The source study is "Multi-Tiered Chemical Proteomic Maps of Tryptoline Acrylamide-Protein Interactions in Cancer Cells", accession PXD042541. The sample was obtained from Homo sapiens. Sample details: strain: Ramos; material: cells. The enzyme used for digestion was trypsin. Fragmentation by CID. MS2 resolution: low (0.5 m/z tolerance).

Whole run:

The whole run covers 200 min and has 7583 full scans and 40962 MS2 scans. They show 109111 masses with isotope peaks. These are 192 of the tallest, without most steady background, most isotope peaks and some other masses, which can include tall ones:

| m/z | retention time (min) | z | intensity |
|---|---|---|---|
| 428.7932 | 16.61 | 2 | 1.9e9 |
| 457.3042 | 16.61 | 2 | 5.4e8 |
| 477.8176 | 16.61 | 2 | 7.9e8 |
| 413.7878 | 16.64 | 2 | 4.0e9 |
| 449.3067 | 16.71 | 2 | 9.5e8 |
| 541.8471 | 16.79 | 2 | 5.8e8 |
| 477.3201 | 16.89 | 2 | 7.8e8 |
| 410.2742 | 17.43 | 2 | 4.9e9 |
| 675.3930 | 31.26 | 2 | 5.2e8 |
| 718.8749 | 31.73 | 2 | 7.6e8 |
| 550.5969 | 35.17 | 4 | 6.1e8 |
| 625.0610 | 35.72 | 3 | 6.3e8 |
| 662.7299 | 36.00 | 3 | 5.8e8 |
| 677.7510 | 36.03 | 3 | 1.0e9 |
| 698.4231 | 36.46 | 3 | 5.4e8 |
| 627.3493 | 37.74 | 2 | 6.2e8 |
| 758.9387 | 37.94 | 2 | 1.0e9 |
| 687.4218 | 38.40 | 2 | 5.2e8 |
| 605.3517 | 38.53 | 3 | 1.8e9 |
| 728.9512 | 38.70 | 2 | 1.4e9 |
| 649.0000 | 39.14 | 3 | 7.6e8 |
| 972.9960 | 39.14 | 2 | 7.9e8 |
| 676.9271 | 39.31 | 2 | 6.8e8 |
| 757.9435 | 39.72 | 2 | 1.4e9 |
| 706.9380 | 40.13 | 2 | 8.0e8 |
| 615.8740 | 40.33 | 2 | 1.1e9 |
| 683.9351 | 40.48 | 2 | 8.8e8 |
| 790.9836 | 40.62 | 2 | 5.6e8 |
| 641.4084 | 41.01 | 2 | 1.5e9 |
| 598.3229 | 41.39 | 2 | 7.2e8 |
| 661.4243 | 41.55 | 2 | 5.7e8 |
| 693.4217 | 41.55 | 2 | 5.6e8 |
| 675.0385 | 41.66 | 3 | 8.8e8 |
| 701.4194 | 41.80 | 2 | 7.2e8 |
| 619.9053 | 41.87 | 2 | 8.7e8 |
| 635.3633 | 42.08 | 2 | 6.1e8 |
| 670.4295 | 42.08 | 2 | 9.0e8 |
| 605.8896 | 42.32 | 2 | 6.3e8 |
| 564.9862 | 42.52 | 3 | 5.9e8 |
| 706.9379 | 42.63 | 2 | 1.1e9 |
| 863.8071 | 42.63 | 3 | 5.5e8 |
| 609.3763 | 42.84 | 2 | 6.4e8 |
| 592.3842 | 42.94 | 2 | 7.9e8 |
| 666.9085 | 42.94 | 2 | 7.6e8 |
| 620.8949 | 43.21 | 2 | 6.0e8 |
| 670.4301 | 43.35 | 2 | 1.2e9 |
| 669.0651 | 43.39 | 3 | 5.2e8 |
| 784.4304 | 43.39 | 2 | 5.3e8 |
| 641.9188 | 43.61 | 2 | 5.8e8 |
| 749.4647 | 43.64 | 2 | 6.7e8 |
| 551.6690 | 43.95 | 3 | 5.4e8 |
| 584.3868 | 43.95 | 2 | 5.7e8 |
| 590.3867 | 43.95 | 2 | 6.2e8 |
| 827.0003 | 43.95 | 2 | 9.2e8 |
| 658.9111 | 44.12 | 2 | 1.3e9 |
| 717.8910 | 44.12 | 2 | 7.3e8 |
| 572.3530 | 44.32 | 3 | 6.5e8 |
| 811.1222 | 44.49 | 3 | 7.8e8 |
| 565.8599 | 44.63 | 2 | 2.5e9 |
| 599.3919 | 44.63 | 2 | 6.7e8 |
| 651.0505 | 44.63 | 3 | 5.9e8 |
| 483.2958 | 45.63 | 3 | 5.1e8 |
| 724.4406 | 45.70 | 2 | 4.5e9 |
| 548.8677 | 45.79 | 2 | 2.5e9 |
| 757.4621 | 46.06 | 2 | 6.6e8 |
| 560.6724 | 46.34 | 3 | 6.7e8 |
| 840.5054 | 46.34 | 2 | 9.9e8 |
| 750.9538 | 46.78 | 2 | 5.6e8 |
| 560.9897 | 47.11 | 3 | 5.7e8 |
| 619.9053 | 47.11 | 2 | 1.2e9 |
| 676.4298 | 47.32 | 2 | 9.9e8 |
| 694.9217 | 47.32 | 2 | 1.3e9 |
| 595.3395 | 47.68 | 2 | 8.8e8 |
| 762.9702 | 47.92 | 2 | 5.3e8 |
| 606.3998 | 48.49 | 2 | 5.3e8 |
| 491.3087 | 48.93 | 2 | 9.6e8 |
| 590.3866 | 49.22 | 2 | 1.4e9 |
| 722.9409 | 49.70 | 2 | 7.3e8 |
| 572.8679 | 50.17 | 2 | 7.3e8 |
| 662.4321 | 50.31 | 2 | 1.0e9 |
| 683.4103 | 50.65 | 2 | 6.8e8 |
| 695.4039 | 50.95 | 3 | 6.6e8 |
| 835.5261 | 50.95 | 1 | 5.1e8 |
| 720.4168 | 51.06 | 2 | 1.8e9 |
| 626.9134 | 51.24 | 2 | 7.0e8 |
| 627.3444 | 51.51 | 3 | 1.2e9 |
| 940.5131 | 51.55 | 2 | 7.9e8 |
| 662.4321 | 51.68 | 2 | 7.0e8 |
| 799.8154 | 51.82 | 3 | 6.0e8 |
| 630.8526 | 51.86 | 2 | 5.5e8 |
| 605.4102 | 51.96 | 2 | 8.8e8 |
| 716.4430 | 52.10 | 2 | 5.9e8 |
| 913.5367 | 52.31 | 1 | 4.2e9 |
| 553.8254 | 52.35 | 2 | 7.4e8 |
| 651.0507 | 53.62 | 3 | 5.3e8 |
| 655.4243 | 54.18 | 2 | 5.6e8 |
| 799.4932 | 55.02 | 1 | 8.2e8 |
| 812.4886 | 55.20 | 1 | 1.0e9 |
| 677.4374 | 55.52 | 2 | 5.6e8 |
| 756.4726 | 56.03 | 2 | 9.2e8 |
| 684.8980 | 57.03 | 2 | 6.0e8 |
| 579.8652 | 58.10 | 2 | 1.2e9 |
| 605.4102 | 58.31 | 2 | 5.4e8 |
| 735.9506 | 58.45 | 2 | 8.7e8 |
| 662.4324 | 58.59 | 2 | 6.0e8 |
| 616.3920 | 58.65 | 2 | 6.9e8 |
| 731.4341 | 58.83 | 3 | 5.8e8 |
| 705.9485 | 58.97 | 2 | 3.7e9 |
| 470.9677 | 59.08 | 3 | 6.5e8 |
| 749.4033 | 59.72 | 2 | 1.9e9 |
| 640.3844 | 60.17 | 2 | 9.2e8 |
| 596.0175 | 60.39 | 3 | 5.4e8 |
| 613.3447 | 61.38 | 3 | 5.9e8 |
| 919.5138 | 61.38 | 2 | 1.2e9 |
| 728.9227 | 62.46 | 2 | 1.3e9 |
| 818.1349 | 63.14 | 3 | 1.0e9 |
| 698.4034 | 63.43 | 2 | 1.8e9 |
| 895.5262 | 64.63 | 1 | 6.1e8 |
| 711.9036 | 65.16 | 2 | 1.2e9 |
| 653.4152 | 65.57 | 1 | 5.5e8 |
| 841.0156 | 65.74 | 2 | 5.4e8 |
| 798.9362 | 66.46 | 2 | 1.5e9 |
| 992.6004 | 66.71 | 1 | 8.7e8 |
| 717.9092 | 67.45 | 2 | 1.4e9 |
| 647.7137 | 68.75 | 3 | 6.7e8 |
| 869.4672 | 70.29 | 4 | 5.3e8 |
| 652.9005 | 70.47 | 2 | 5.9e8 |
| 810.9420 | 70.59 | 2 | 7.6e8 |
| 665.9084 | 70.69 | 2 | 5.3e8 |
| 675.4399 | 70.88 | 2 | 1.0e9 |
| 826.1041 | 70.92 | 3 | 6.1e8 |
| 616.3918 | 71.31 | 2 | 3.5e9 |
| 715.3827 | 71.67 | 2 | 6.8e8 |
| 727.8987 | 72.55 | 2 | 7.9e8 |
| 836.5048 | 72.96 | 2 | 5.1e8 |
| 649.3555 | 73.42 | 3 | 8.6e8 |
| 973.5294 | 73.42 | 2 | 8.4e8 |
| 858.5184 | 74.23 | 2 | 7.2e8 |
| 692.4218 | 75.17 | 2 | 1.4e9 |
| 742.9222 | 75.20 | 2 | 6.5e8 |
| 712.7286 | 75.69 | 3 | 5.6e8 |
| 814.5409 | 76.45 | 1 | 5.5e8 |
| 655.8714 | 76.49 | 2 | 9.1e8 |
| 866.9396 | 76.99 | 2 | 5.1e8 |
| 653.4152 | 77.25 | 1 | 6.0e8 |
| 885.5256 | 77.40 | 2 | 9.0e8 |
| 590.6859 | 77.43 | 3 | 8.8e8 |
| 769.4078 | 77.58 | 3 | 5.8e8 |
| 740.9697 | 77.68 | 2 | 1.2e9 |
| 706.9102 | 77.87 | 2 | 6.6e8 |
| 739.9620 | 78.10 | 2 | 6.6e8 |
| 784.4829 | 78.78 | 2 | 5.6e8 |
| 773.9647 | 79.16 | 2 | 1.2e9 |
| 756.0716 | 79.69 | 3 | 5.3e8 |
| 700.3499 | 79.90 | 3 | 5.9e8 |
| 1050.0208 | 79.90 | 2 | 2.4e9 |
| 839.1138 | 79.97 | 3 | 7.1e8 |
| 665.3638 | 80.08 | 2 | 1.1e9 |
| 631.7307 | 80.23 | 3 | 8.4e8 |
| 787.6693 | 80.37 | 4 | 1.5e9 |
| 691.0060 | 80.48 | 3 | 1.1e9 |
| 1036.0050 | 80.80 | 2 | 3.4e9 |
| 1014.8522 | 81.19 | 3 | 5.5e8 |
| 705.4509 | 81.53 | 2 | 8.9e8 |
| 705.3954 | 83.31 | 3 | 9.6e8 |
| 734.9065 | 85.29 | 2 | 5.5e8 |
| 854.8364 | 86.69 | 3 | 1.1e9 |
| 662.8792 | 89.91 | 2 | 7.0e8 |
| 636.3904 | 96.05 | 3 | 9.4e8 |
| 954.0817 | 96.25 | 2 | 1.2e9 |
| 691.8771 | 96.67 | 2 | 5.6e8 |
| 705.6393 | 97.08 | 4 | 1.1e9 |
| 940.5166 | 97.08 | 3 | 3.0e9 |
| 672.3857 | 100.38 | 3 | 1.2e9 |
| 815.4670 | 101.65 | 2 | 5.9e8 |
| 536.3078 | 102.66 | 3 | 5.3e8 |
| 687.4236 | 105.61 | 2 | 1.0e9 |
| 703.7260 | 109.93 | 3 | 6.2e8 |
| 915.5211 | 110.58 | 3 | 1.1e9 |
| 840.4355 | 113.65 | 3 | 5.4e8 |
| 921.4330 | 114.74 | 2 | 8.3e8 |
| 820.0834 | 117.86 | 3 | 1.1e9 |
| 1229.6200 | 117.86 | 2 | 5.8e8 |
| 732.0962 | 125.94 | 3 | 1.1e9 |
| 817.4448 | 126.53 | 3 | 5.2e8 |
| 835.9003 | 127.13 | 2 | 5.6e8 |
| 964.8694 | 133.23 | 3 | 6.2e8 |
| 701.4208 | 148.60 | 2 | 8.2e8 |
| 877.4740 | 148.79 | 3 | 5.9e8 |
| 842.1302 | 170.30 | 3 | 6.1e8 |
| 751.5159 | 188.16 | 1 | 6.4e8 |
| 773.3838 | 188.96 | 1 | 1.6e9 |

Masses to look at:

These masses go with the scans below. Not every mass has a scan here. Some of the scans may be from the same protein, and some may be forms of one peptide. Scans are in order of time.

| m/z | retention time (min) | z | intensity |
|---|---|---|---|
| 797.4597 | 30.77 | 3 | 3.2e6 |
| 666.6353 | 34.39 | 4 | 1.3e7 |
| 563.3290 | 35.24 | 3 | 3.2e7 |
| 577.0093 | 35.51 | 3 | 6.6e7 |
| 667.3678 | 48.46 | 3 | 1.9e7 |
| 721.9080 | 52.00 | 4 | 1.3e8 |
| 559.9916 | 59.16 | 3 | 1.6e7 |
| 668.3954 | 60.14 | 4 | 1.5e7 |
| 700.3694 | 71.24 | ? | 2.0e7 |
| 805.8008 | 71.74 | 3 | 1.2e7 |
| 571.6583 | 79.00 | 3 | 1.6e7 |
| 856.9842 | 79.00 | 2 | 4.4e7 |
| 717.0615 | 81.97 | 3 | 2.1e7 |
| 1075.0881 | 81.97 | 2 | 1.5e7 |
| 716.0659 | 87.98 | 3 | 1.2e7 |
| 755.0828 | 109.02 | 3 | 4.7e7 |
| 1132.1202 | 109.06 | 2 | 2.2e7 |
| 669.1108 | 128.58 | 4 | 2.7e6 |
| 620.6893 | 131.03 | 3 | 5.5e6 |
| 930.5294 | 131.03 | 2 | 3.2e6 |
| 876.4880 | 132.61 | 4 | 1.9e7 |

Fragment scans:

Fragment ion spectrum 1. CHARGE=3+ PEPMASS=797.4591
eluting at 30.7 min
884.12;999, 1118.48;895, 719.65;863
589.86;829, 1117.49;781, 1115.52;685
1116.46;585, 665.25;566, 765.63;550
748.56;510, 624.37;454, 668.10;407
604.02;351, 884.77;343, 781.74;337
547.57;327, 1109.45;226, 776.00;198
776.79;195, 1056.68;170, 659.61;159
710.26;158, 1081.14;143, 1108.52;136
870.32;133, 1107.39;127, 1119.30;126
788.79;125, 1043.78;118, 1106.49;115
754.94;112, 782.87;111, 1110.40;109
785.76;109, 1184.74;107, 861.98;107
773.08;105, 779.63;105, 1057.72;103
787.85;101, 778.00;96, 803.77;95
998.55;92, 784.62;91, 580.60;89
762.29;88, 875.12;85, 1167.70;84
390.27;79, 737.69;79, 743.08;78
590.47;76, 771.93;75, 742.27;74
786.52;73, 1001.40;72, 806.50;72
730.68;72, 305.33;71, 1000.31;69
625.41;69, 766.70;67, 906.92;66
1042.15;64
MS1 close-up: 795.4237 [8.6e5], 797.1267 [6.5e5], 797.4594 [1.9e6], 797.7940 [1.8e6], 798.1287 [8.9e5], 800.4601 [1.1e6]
Ion assignments:
b4^2 547.57
b7^3 589.86
b5^2 604.02
y5 624.37
y5 13C 625.41
b9^3 665.25
b6^2 668.10
b10^3 719.65
b1 737.69
b11^3 748.56
b7-H2O^2 875.12
b7^2 884.12
y6 1056.68
y6 13C 1057.72
y7 1184.74
Proposed peptide: [TMTpro]-K[TMTpro]NQNIQK[TMTpro]PEYSE (high)
Protein: Mitochondrial genome maintenance exonuclease 1 (MGME1, Q9BQP7)

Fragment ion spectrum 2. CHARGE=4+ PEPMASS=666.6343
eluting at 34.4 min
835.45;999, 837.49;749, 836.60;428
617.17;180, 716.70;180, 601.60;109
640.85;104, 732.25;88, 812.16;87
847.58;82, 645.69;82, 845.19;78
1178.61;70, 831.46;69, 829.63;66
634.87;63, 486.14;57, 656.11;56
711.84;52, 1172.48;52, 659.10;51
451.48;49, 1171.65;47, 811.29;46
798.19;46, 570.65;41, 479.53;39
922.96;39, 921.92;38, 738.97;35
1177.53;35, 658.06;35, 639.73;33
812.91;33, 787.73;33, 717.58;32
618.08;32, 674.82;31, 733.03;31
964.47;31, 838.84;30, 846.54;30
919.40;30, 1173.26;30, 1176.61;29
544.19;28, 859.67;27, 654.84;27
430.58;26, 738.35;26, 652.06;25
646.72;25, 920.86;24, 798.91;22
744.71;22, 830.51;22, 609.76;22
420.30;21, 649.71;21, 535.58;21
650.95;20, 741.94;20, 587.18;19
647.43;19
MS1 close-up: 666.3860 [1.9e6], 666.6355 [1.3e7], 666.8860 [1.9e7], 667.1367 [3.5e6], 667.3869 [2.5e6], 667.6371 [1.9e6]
Ion assignments:
b5^2 601.60
y5^2 617.17
b7^2 716.70
y7^2 732.25
b9^2 847.58
Proposed peptide: [TMTpro]-K[TMTpro]GYEDDDYVSK[TMTpro]K[TMTpro] (very high)
Protein: Cyclin-H (CCNH, P51946)

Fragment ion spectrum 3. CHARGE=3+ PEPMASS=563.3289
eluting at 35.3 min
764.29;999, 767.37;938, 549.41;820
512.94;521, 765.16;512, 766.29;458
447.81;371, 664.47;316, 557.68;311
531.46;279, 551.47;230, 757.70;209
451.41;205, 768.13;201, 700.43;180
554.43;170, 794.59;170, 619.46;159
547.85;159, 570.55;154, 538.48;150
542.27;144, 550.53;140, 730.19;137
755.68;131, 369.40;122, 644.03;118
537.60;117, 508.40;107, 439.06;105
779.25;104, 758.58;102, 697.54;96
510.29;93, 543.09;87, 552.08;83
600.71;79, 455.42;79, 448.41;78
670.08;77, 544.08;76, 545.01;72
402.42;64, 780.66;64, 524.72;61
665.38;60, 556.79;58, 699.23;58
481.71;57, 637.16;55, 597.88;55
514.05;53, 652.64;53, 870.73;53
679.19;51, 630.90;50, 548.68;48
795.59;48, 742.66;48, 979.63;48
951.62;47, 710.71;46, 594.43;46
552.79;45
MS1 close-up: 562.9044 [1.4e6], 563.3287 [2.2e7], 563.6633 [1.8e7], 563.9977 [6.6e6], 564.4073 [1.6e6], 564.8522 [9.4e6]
Ion assignments:
b1^2 369.40
y3 402.42
b4^2 512.94
y4 549.41
y4 13C 550.53
p-H2O^3 557.68
b5^2 570.55
b6^2 644.03
y5 664.47
y5 13C 665.38
b7^2 700.43
b8^2 757.70
y6 779.25
y8 951.62
Proposed peptide: [TMTpro]-K[TMTpro]TADDFLNR (very high)
Protein: Cyclin-H (CCNH, P51946)

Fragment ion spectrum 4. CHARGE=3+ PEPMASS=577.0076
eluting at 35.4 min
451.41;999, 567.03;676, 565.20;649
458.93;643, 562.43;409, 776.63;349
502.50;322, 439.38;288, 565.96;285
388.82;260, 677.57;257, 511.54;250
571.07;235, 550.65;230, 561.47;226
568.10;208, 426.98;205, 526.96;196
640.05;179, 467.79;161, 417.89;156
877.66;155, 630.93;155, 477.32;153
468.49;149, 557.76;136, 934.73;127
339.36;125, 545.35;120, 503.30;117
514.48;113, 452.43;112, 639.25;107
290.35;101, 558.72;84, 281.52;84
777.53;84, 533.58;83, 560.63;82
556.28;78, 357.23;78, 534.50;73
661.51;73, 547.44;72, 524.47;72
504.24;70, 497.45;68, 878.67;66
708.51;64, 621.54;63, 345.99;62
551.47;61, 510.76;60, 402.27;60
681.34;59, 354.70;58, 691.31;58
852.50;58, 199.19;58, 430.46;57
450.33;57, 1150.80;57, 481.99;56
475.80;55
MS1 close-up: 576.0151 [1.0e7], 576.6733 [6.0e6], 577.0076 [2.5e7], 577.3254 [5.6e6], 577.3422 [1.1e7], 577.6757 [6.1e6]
Ion assignments:
b5^2 388.82
y5-H2O^2 417.89
y5^2 426.98
b6-H2O^2 430.46
b6^2 439.38
y1 451.41
y1 13C 452.43
b7-H2O^2 458.93
b7^2 467.79
y6^2 477.32
b8-H2O^2 502.50
b8^2 511.54
y7^2 526.96
y2-H2O or b3-NH3 561.47
y2-NH3 562.43
b9-H2O^2 567.03
p-H2O^3 571.07
b10-H2O^2 630.93
b10^2 640.05
b4 677.57
y3 708.51
b5 776.63
b5 13C 777.53
y5 852.50
b6 877.66
b6 13C 878.67
b7 934.73
b9 1150.80
Proposed peptide: [TMTpro]-SVSVVTGSEQK[TMTpro] (very high)
Protein: Centrosomal protein of 131 kDa (CEP131, Q9UPN4)

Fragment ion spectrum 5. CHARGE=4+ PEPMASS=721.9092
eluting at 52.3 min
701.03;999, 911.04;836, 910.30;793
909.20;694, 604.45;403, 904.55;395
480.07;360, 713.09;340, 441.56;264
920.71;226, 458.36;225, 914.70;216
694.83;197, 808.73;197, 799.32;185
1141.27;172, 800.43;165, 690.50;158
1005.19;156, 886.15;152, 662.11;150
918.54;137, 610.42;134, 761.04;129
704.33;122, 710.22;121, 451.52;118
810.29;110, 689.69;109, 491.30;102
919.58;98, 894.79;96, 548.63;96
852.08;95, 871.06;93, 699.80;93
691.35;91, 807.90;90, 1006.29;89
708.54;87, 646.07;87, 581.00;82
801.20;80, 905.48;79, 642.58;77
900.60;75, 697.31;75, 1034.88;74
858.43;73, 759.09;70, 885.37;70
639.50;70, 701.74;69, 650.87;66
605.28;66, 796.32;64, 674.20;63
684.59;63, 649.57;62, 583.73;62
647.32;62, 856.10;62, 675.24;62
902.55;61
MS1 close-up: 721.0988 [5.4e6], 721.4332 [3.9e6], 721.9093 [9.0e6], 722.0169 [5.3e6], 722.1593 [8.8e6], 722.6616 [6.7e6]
Ion assignments:
y4 458.36
b1 491.30
b2 604.45
b2 13C 605.28
y6^2 662.11
y10^2 871.06
a5 900.60
b16^3 904.55
y11^2 914.70
y15^2 1141.27
Proposed peptide: [TMTpro]-WLPVQESSTDDK[TMTpro]K[TMTpro]PGER (very high)
Protein: Signal peptidase complex subunit 1 (SPCS1, Q9Y6A9)

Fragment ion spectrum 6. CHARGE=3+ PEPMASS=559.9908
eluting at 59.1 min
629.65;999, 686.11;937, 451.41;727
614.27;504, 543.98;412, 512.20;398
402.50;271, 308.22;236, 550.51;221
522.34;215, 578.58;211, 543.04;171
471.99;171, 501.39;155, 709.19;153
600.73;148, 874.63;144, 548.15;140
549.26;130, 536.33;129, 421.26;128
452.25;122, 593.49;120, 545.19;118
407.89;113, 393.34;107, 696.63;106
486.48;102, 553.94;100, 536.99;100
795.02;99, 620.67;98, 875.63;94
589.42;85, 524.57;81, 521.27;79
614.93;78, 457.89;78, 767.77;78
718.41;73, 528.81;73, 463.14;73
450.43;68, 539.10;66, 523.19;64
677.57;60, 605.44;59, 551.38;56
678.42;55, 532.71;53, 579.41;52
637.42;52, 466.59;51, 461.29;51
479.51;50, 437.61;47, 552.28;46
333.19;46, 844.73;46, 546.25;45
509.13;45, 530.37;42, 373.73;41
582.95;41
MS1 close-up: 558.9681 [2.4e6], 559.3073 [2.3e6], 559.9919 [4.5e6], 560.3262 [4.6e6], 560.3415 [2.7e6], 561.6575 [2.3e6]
Ion assignments:
b3 308.22
a4 393.34
y4^2 407.89
b4 421.26
y1 451.41
y1 13C 452.25
y5^2 471.99
b9^2 501.39
y10^3 512.20
a5 522.34
b5 550.51
b5 13C 551.38
b11^2 614.27
y8^2 629.65
b6 637.42
y3 677.57
y9^2 686.11
y10^2 767.77
Proposed peptide: SGYIESVQHILK[TMTpro] (very high)
Protein: Mitochondrial genome maintenance exonuclease 1 (MGME1, Q9BQP7)

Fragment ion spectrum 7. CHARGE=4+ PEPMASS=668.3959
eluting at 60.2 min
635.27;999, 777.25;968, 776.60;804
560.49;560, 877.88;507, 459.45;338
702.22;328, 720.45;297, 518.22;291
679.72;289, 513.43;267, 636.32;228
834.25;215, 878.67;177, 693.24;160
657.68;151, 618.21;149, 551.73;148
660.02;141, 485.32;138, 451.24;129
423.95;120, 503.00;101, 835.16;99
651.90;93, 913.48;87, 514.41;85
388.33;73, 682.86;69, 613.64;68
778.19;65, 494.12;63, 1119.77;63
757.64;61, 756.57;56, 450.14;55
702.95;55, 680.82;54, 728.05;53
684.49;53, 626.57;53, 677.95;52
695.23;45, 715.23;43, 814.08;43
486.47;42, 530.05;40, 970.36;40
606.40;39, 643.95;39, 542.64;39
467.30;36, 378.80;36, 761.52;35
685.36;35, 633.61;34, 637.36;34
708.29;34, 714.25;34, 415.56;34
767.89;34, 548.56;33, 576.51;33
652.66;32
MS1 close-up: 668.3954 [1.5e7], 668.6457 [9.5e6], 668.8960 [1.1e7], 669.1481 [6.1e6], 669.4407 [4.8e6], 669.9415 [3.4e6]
Ion assignments:
b5^2 423.95
b6^2 459.45
b7^2 503.00
y4 513.43
y4 13C 514.41
y11^3 518.22
b8^2 560.49
b3-NH3 618.21
b3 635.27
b3 13C 636.32
y16^3 679.72
y9^2 684.49
b11^2 702.22
b15^3 720.45
y10^2 728.05
y11^2 776.60
y12^2 834.25
y13^2 877.88
y14^2 913.48
Proposed peptide: SDK[TMTpro]PNASDPSVPLK[TMTpro]IPLQR (very high)
Protein: Mitochondrial genome maintenance exonuclease 1 (MGME1, Q9BQP7)

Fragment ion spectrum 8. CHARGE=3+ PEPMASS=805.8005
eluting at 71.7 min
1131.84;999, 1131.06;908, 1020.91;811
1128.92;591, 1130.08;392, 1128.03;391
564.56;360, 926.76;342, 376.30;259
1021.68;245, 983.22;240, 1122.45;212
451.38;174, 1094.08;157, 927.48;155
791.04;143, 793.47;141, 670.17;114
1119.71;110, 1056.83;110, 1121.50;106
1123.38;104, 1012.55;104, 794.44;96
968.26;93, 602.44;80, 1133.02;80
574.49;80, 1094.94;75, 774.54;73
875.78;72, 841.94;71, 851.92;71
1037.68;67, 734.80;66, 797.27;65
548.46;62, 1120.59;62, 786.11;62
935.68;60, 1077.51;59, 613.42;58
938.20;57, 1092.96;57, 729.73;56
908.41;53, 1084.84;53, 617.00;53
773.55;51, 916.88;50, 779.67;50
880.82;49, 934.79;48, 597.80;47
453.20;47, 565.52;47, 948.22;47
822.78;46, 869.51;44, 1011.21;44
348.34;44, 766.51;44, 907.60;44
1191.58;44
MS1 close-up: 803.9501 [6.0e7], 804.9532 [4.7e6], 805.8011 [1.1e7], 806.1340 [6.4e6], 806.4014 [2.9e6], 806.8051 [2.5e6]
Ion assignments:
a1 348.34
b1 376.30
y1 451.38
y2 564.56
y2 13C 565.52
a3 574.49
b3 602.44
y6^2 670.17
y4 793.47
y10^2 907.60
b11^2 926.76
b12^2 983.22
y12^2 1020.91
b7 1077.51
Proposed peptide: [TMTpro]-APEMTNELK[TMTpro]NDLK[TMTpro] (very high)
Protein: Deoxynucleotidyltransferase terminal-interacting protein 2 (DNTTIP2, Q5QJE6)

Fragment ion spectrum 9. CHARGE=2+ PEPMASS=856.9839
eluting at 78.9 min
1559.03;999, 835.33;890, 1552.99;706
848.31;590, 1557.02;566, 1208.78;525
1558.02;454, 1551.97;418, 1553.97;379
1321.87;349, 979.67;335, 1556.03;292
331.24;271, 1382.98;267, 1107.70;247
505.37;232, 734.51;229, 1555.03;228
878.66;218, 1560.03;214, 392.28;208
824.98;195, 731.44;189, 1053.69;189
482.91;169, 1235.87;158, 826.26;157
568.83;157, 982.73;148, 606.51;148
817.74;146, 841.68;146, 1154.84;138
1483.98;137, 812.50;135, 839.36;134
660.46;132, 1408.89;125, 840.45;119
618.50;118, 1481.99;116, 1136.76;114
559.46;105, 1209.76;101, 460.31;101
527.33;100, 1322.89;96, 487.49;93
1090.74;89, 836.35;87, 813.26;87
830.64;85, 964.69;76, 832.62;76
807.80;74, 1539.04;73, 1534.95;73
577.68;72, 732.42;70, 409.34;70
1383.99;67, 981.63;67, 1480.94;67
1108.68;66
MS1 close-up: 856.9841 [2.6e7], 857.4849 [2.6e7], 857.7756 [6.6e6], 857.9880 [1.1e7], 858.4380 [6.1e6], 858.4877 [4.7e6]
Ion assignments:
y3 331.24
b1 392.28
y4 460.31
b2-H2O 487.49
b2 505.37
y5 559.46
b3 606.51
y6 660.46
y7 731.44
y7 13C 732.42
b4 734.51
a5 807.80
b5-H2O 817.74
b5 835.33
b5 13C 836.35
p-H2O^2 848.31
y8 878.66
b6-H2O 964.69
y9 979.67
b6 982.73
b7 1053.69
y10-NH3 1090.74
y10 1107.70
y10 13C 1108.68
b8-H2O 1136.76
b8 1154.84
y11 1208.78
y11 13C 1209.76
b9-H2O 1235.87
y12 1321.87
y12 13C 1322.89
b10 1382.98
b10 13C 1383.99
b11 1481.99
b12 1539.04
Proposed peptide: [TMTpro]-SLTQTFATVEVGR (very high)
Protein: Deoxynucleotidyltransferase terminal-interacting protein 2 (DNTTIP2, Q5QJE6)

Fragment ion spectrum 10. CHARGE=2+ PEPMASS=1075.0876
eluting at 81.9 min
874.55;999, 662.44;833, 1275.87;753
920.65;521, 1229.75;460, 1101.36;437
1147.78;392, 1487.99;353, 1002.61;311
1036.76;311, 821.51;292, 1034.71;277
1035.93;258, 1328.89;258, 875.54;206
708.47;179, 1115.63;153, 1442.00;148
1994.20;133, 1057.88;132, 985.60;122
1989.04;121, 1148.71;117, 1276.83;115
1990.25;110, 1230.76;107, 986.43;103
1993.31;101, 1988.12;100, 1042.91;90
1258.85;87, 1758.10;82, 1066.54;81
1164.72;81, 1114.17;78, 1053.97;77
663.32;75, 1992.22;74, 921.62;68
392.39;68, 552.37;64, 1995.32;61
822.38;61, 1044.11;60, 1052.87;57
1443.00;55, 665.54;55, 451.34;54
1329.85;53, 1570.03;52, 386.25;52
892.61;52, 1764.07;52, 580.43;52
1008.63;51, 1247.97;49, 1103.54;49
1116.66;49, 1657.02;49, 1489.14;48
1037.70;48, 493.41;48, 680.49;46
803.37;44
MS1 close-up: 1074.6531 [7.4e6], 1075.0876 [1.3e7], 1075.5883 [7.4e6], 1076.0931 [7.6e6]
Ion assignments:
y3 386.25
b1 392.39
b2 493.41
a3 552.37
b3 580.43
y5 662.44
y5 13C 663.32
a4 680.49
b4 708.47
b5 821.51
b5 13C 822.38
y7 874.55
y7 13C 875.54
a6 892.61
b6 920.65
b6 13C 921.62
y8-NH3 985.60
y8 1002.61
b7 1034.71
y9 1115.63
y9 13C 1116.66
b8 1147.78
b8 13C 1148.71
y10 1229.75
y10 13C 1230.76
b9-NH3 1258.85
b9 1275.87
b9 13C 1276.83
y11 1328.89
y11 13C 1329.85
y12 1442.00
y12 13C 1443.00
b11 1487.99
b11 13C 1489.14
y13 1570.03
y14 1657.02
y15 1758.10
b13 1764.07
Proposed peptide: [TMTpro]-STSQLVNLQPDYINPR (very high)
Protein: Constitutive coactivator of peroxisome proliferator-activated receptor gamma (FAM120B, Q96EK7)

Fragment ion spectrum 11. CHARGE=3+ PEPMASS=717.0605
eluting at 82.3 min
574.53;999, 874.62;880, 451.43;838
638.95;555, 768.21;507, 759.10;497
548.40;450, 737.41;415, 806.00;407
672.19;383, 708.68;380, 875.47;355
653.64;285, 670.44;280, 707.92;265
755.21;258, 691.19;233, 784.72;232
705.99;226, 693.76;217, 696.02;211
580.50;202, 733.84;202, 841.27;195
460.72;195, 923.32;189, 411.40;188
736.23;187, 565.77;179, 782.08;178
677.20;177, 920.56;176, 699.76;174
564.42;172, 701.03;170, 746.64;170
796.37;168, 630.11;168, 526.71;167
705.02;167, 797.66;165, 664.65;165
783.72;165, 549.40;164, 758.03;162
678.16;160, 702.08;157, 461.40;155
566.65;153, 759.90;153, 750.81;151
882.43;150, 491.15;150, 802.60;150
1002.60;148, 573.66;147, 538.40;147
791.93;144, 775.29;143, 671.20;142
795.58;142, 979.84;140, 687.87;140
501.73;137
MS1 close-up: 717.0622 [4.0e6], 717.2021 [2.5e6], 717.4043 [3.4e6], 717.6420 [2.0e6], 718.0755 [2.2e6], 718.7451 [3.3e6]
Same neutral mass as scan 10, at another charge and at about the same time. The peaks in common include scan 10's b3, b4, b6, y7 and y8.
Ion assignments:
b8^2 574.53
b3 580.50
b4 708.68
y7 874.62
y7 13C 875.47
b6 920.56
y8 1002.60
Proposed peptide: [TMTpro]-STSQLVNLQPDYINPR (high)
Protein: Constitutive coactivator of peroxisome proliferator-activated receptor gamma (FAM120B, Q96EK7)

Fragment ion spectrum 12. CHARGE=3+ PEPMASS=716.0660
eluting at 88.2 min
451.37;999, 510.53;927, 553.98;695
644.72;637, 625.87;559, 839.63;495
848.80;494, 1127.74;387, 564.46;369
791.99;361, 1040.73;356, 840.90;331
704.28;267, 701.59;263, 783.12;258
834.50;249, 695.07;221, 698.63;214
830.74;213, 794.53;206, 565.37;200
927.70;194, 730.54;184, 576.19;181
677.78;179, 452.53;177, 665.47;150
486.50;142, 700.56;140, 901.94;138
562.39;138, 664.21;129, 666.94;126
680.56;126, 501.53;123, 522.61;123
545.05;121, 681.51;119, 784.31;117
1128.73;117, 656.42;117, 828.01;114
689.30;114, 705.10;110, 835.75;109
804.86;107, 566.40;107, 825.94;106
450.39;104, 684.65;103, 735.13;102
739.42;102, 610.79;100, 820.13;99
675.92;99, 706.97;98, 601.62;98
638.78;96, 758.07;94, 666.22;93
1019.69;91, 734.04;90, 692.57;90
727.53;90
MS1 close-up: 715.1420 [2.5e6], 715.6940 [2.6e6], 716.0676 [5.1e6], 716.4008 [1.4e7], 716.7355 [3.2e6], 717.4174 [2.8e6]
Ion assignments:
y1 451.37
y1 13C 452.53
y6^2 510.53
y7^2 553.98
y2 564.46
y8^2 610.79
y3 665.47
y9^2 666.94
b6 727.53
b14^2 791.99
y4 794.53
b15-H2O^2 839.63
b15^2 848.80
y6 1019.69
b9 1040.73
b10 1127.74
b10 13C 1128.73
Proposed peptide: FHEALESILSPQETLK[TMTpro] (very high)
Protein: Mitochondrial genome maintenance exonuclease 1 (MGME1, Q9BQP7)

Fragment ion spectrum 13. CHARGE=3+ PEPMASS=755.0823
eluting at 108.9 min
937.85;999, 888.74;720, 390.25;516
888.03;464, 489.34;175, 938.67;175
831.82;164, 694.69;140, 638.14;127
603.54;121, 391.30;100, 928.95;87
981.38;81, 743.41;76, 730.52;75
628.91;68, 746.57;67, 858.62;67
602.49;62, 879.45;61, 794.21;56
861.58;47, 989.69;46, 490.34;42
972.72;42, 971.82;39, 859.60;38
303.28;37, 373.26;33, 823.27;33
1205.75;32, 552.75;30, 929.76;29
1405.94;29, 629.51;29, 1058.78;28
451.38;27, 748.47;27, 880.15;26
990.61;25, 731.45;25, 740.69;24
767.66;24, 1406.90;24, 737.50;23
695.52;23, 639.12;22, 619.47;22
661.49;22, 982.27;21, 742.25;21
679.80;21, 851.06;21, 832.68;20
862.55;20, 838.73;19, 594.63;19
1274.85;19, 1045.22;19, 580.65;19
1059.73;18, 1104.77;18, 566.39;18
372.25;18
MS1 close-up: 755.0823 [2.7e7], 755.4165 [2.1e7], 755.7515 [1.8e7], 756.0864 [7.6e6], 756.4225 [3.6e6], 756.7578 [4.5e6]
Ion assignments:
y2 303.28
y3-NH3 373.26
y3 390.25
y4 489.34
y4 13C 490.34
y5 602.49
b8^2 603.54
b3 619.47
y11-H2O^2 628.91
y11^2 or b9-H2O^2 638.14
b10-H2O^2 694.69
b4 748.47
b11^2 767.66
b12^2 831.82
y7 858.62
y7 13C 859.60
b5 861.58
b5 13C 862.55
b13^2 888.03
b14-H2O^2 or b14-NH3^2 928.95
b14^2 937.85
b15^2 981.38
b6 989.69
b6 13C 990.61
y9 1058.78
y9 13C 1059.73
b8 1205.75
y11 1274.85
b10 1405.94
b10 13C 1406.90
Proposed peptide: [TMTpro]-NLSELQDTSLQQLVSQR (very high)
Protein: Deoxynucleotidyltransferase terminal-interacting protein 2 (DNTTIP2, Q5QJE6)

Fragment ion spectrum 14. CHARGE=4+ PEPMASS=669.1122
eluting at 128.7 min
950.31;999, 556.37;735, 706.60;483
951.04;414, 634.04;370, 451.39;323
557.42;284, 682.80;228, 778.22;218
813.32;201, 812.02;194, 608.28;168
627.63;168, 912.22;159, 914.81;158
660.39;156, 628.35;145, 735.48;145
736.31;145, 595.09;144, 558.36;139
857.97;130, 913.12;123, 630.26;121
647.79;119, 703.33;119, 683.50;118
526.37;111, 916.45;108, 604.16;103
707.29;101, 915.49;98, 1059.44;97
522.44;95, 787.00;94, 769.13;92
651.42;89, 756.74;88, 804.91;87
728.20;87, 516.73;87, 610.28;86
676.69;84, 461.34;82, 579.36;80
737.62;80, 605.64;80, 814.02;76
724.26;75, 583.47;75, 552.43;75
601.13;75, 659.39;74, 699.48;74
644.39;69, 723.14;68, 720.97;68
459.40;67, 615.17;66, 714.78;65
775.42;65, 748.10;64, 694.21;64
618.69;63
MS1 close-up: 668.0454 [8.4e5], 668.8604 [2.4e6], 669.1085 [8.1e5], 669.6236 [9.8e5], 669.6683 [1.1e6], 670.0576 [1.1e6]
Ion assignments:
y4 459.40
y5 556.37
y5 13C 557.42
y15^2 812.02
b13^2 857.97
y17^2 912.22
b14^2 914.81
b15^2 950.31
b17^2 1059.44
Proposed peptide: [TMTpro]-AETLMTVTDPVHDIAFAPNLGR at M+1 (very high)
Protein: Nucleoporin SEH1 (SEH1L, Q96EE3)

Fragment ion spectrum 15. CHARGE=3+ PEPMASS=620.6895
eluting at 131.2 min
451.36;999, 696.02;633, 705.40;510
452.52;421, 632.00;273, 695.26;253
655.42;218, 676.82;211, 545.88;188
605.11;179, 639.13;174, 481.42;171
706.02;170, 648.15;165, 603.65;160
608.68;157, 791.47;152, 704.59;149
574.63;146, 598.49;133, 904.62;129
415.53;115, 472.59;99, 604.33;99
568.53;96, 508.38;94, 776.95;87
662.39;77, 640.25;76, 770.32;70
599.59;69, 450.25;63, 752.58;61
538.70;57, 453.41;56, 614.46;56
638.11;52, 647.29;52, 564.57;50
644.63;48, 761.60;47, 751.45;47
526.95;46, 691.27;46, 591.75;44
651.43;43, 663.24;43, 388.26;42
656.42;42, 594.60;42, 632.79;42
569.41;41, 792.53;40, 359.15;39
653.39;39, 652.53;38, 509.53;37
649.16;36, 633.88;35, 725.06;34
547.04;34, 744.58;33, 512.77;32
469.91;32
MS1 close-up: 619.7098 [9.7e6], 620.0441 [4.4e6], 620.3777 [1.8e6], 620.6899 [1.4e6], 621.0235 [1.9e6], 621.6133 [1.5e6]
Ion assignments:
y5^2 450.25
y1 451.36
y1 13C 452.52
b6^2 481.42
b7^2 545.88
y2 598.49
y2 13C 599.59
b8^2 603.65
b9^2 632.00
y3 655.42
b3 662.39
b3 13C 663.24
b10^2 705.40
b4 791.47
b4 13C 792.53
b5 904.62
Proposed peptide: [TMTpro]-MILELGEDGFK[TMTpro] (very high)
Protein: Mitochondrial genome maintenance exonuclease 1 (MGME1, Q9BQP7)

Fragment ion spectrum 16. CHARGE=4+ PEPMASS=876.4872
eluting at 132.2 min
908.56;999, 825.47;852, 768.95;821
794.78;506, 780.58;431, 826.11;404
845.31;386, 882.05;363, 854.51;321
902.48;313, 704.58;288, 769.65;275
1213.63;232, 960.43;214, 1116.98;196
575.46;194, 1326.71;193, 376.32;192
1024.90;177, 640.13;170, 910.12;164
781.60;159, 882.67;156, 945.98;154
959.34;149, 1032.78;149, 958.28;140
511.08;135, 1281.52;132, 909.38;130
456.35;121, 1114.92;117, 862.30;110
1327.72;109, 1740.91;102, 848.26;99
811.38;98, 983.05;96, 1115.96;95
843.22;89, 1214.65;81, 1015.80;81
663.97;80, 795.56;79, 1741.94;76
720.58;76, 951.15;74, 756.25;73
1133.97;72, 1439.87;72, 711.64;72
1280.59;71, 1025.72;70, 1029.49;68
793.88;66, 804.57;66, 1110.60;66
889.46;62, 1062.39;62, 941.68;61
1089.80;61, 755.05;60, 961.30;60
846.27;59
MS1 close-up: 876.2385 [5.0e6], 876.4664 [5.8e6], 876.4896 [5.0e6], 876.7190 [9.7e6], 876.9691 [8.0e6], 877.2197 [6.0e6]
Ion assignments:
b1 376.32
y3 720.58
b5 780.58
b5 13C 781.60
y11^2 794.78
b13^2 843.22
y12^2 845.31
y21^3 908.56
y13^2 910.12
b15^2 958.28
y14^2 960.43
y15^2 1024.90
y17^2 1133.97
b22-H2O^2 1326.71
b24-H2O^2 1439.87
Proposed peptide: [TMTpro]-APPPLPPVYSMETETPTAEDIQ[Deamidated]LLK[TMTpro]R (moderate); alternatively [TMTpro]-APPPLPPVYSMETETPTAEDIQLLK[TMTpro]R at M+1 (very low)
Protein: Serine/threonine-protein phosphatase 2A 56 kDa regulatory subunit delta isoform (PPP2R5D, Q14738), if the peptide is right

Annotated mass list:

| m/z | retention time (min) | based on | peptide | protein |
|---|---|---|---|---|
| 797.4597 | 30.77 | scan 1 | [TMTpro]-K[TMTpro]NQNIQK[TMTpro]PEYSE | MGME1 |
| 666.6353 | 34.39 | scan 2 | [TMTpro]-K[TMTpro]GYEDDDYVSK[TMTpro]K[TMTpro] | CCNH |
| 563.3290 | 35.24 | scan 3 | [TMTpro]-K[TMTpro]TADDFLNR | CCNH |
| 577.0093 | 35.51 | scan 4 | [TMTpro]-SVSVVTGSEQK[TMTpro] | CEP131 |
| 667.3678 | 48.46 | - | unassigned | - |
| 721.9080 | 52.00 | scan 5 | [TMTpro]-WLPVQESSTDDK[TMTpro]K[TMTpro]PGER | SPCS1 |
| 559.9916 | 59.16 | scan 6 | SGYIESVQHILK[TMTpro] | MGME1 |
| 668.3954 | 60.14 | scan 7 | SDK[TMTpro]PNASDPSVPLK[TMTpro]IPLQR | MGME1 |
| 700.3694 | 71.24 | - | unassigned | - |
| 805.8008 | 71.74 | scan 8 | [TMTpro]-APEMTNELK[TMTpro]NDLK[TMTpro] | DNTTIP2 |
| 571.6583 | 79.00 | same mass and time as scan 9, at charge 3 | [TMTpro]-SLTQTFATVEVGR | DNTTIP2 |
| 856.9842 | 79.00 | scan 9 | [TMTpro]-SLTQTFATVEVGR | DNTTIP2 |
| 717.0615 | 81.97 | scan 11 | [TMTpro]-STSQLVNLQPDYINPR | FAM120B |
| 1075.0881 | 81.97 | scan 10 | [TMTpro]-STSQLVNLQPDYINPR | FAM120B |
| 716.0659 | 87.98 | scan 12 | FHEALESILSPQETLK[TMTpro] | MGME1 |
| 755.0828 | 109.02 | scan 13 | [TMTpro]-NLSELQDTSLQQLVSQR | DNTTIP2 |
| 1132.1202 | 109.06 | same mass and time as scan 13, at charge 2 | [TMTpro]-NLSELQDTSLQQLVSQR | DNTTIP2 |
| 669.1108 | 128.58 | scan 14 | [TMTpro]-AETLMTVTDPVHDIAFAPNLGR at M+1 | SEH1L |
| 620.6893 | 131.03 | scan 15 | [TMTpro]-MILELGEDGFK[TMTpro] | MGME1 |
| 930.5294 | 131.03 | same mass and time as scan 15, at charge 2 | [TMTpro]-MILELGEDGFK[TMTpro] | MGME1 |
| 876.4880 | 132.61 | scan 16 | [TMTpro]-APPPLPPVYSMETETPTAEDIQ[Deamidated]LLK[TMTpro]R (uncertain) | PPP2R5D, if the peptide is right |

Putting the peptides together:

- Scans 1, 6, 7, 12 and 15: 5 peptides of Mitochondrial genome maintenance exonuclease 1 (MGME1, Q9BQP7). These scans cover residues 109-127, 156-166, 179-194, 203-214 and 333-344 of its 344 residues.
- Scans 2 and 3: 2 peptides of Cyclin-H (CCNH, P51946). These scans cover residues 189-197 and 295-306 of its 323 residues.
- Scans 8, 9 and 13: 3 peptides of Deoxynucleotidyltransferase terminal-interacting protein 2 (DNTTIP2, Q5QJE6). These scans cover residues 322-338, 362-374 and 650-662 of its 756 residues.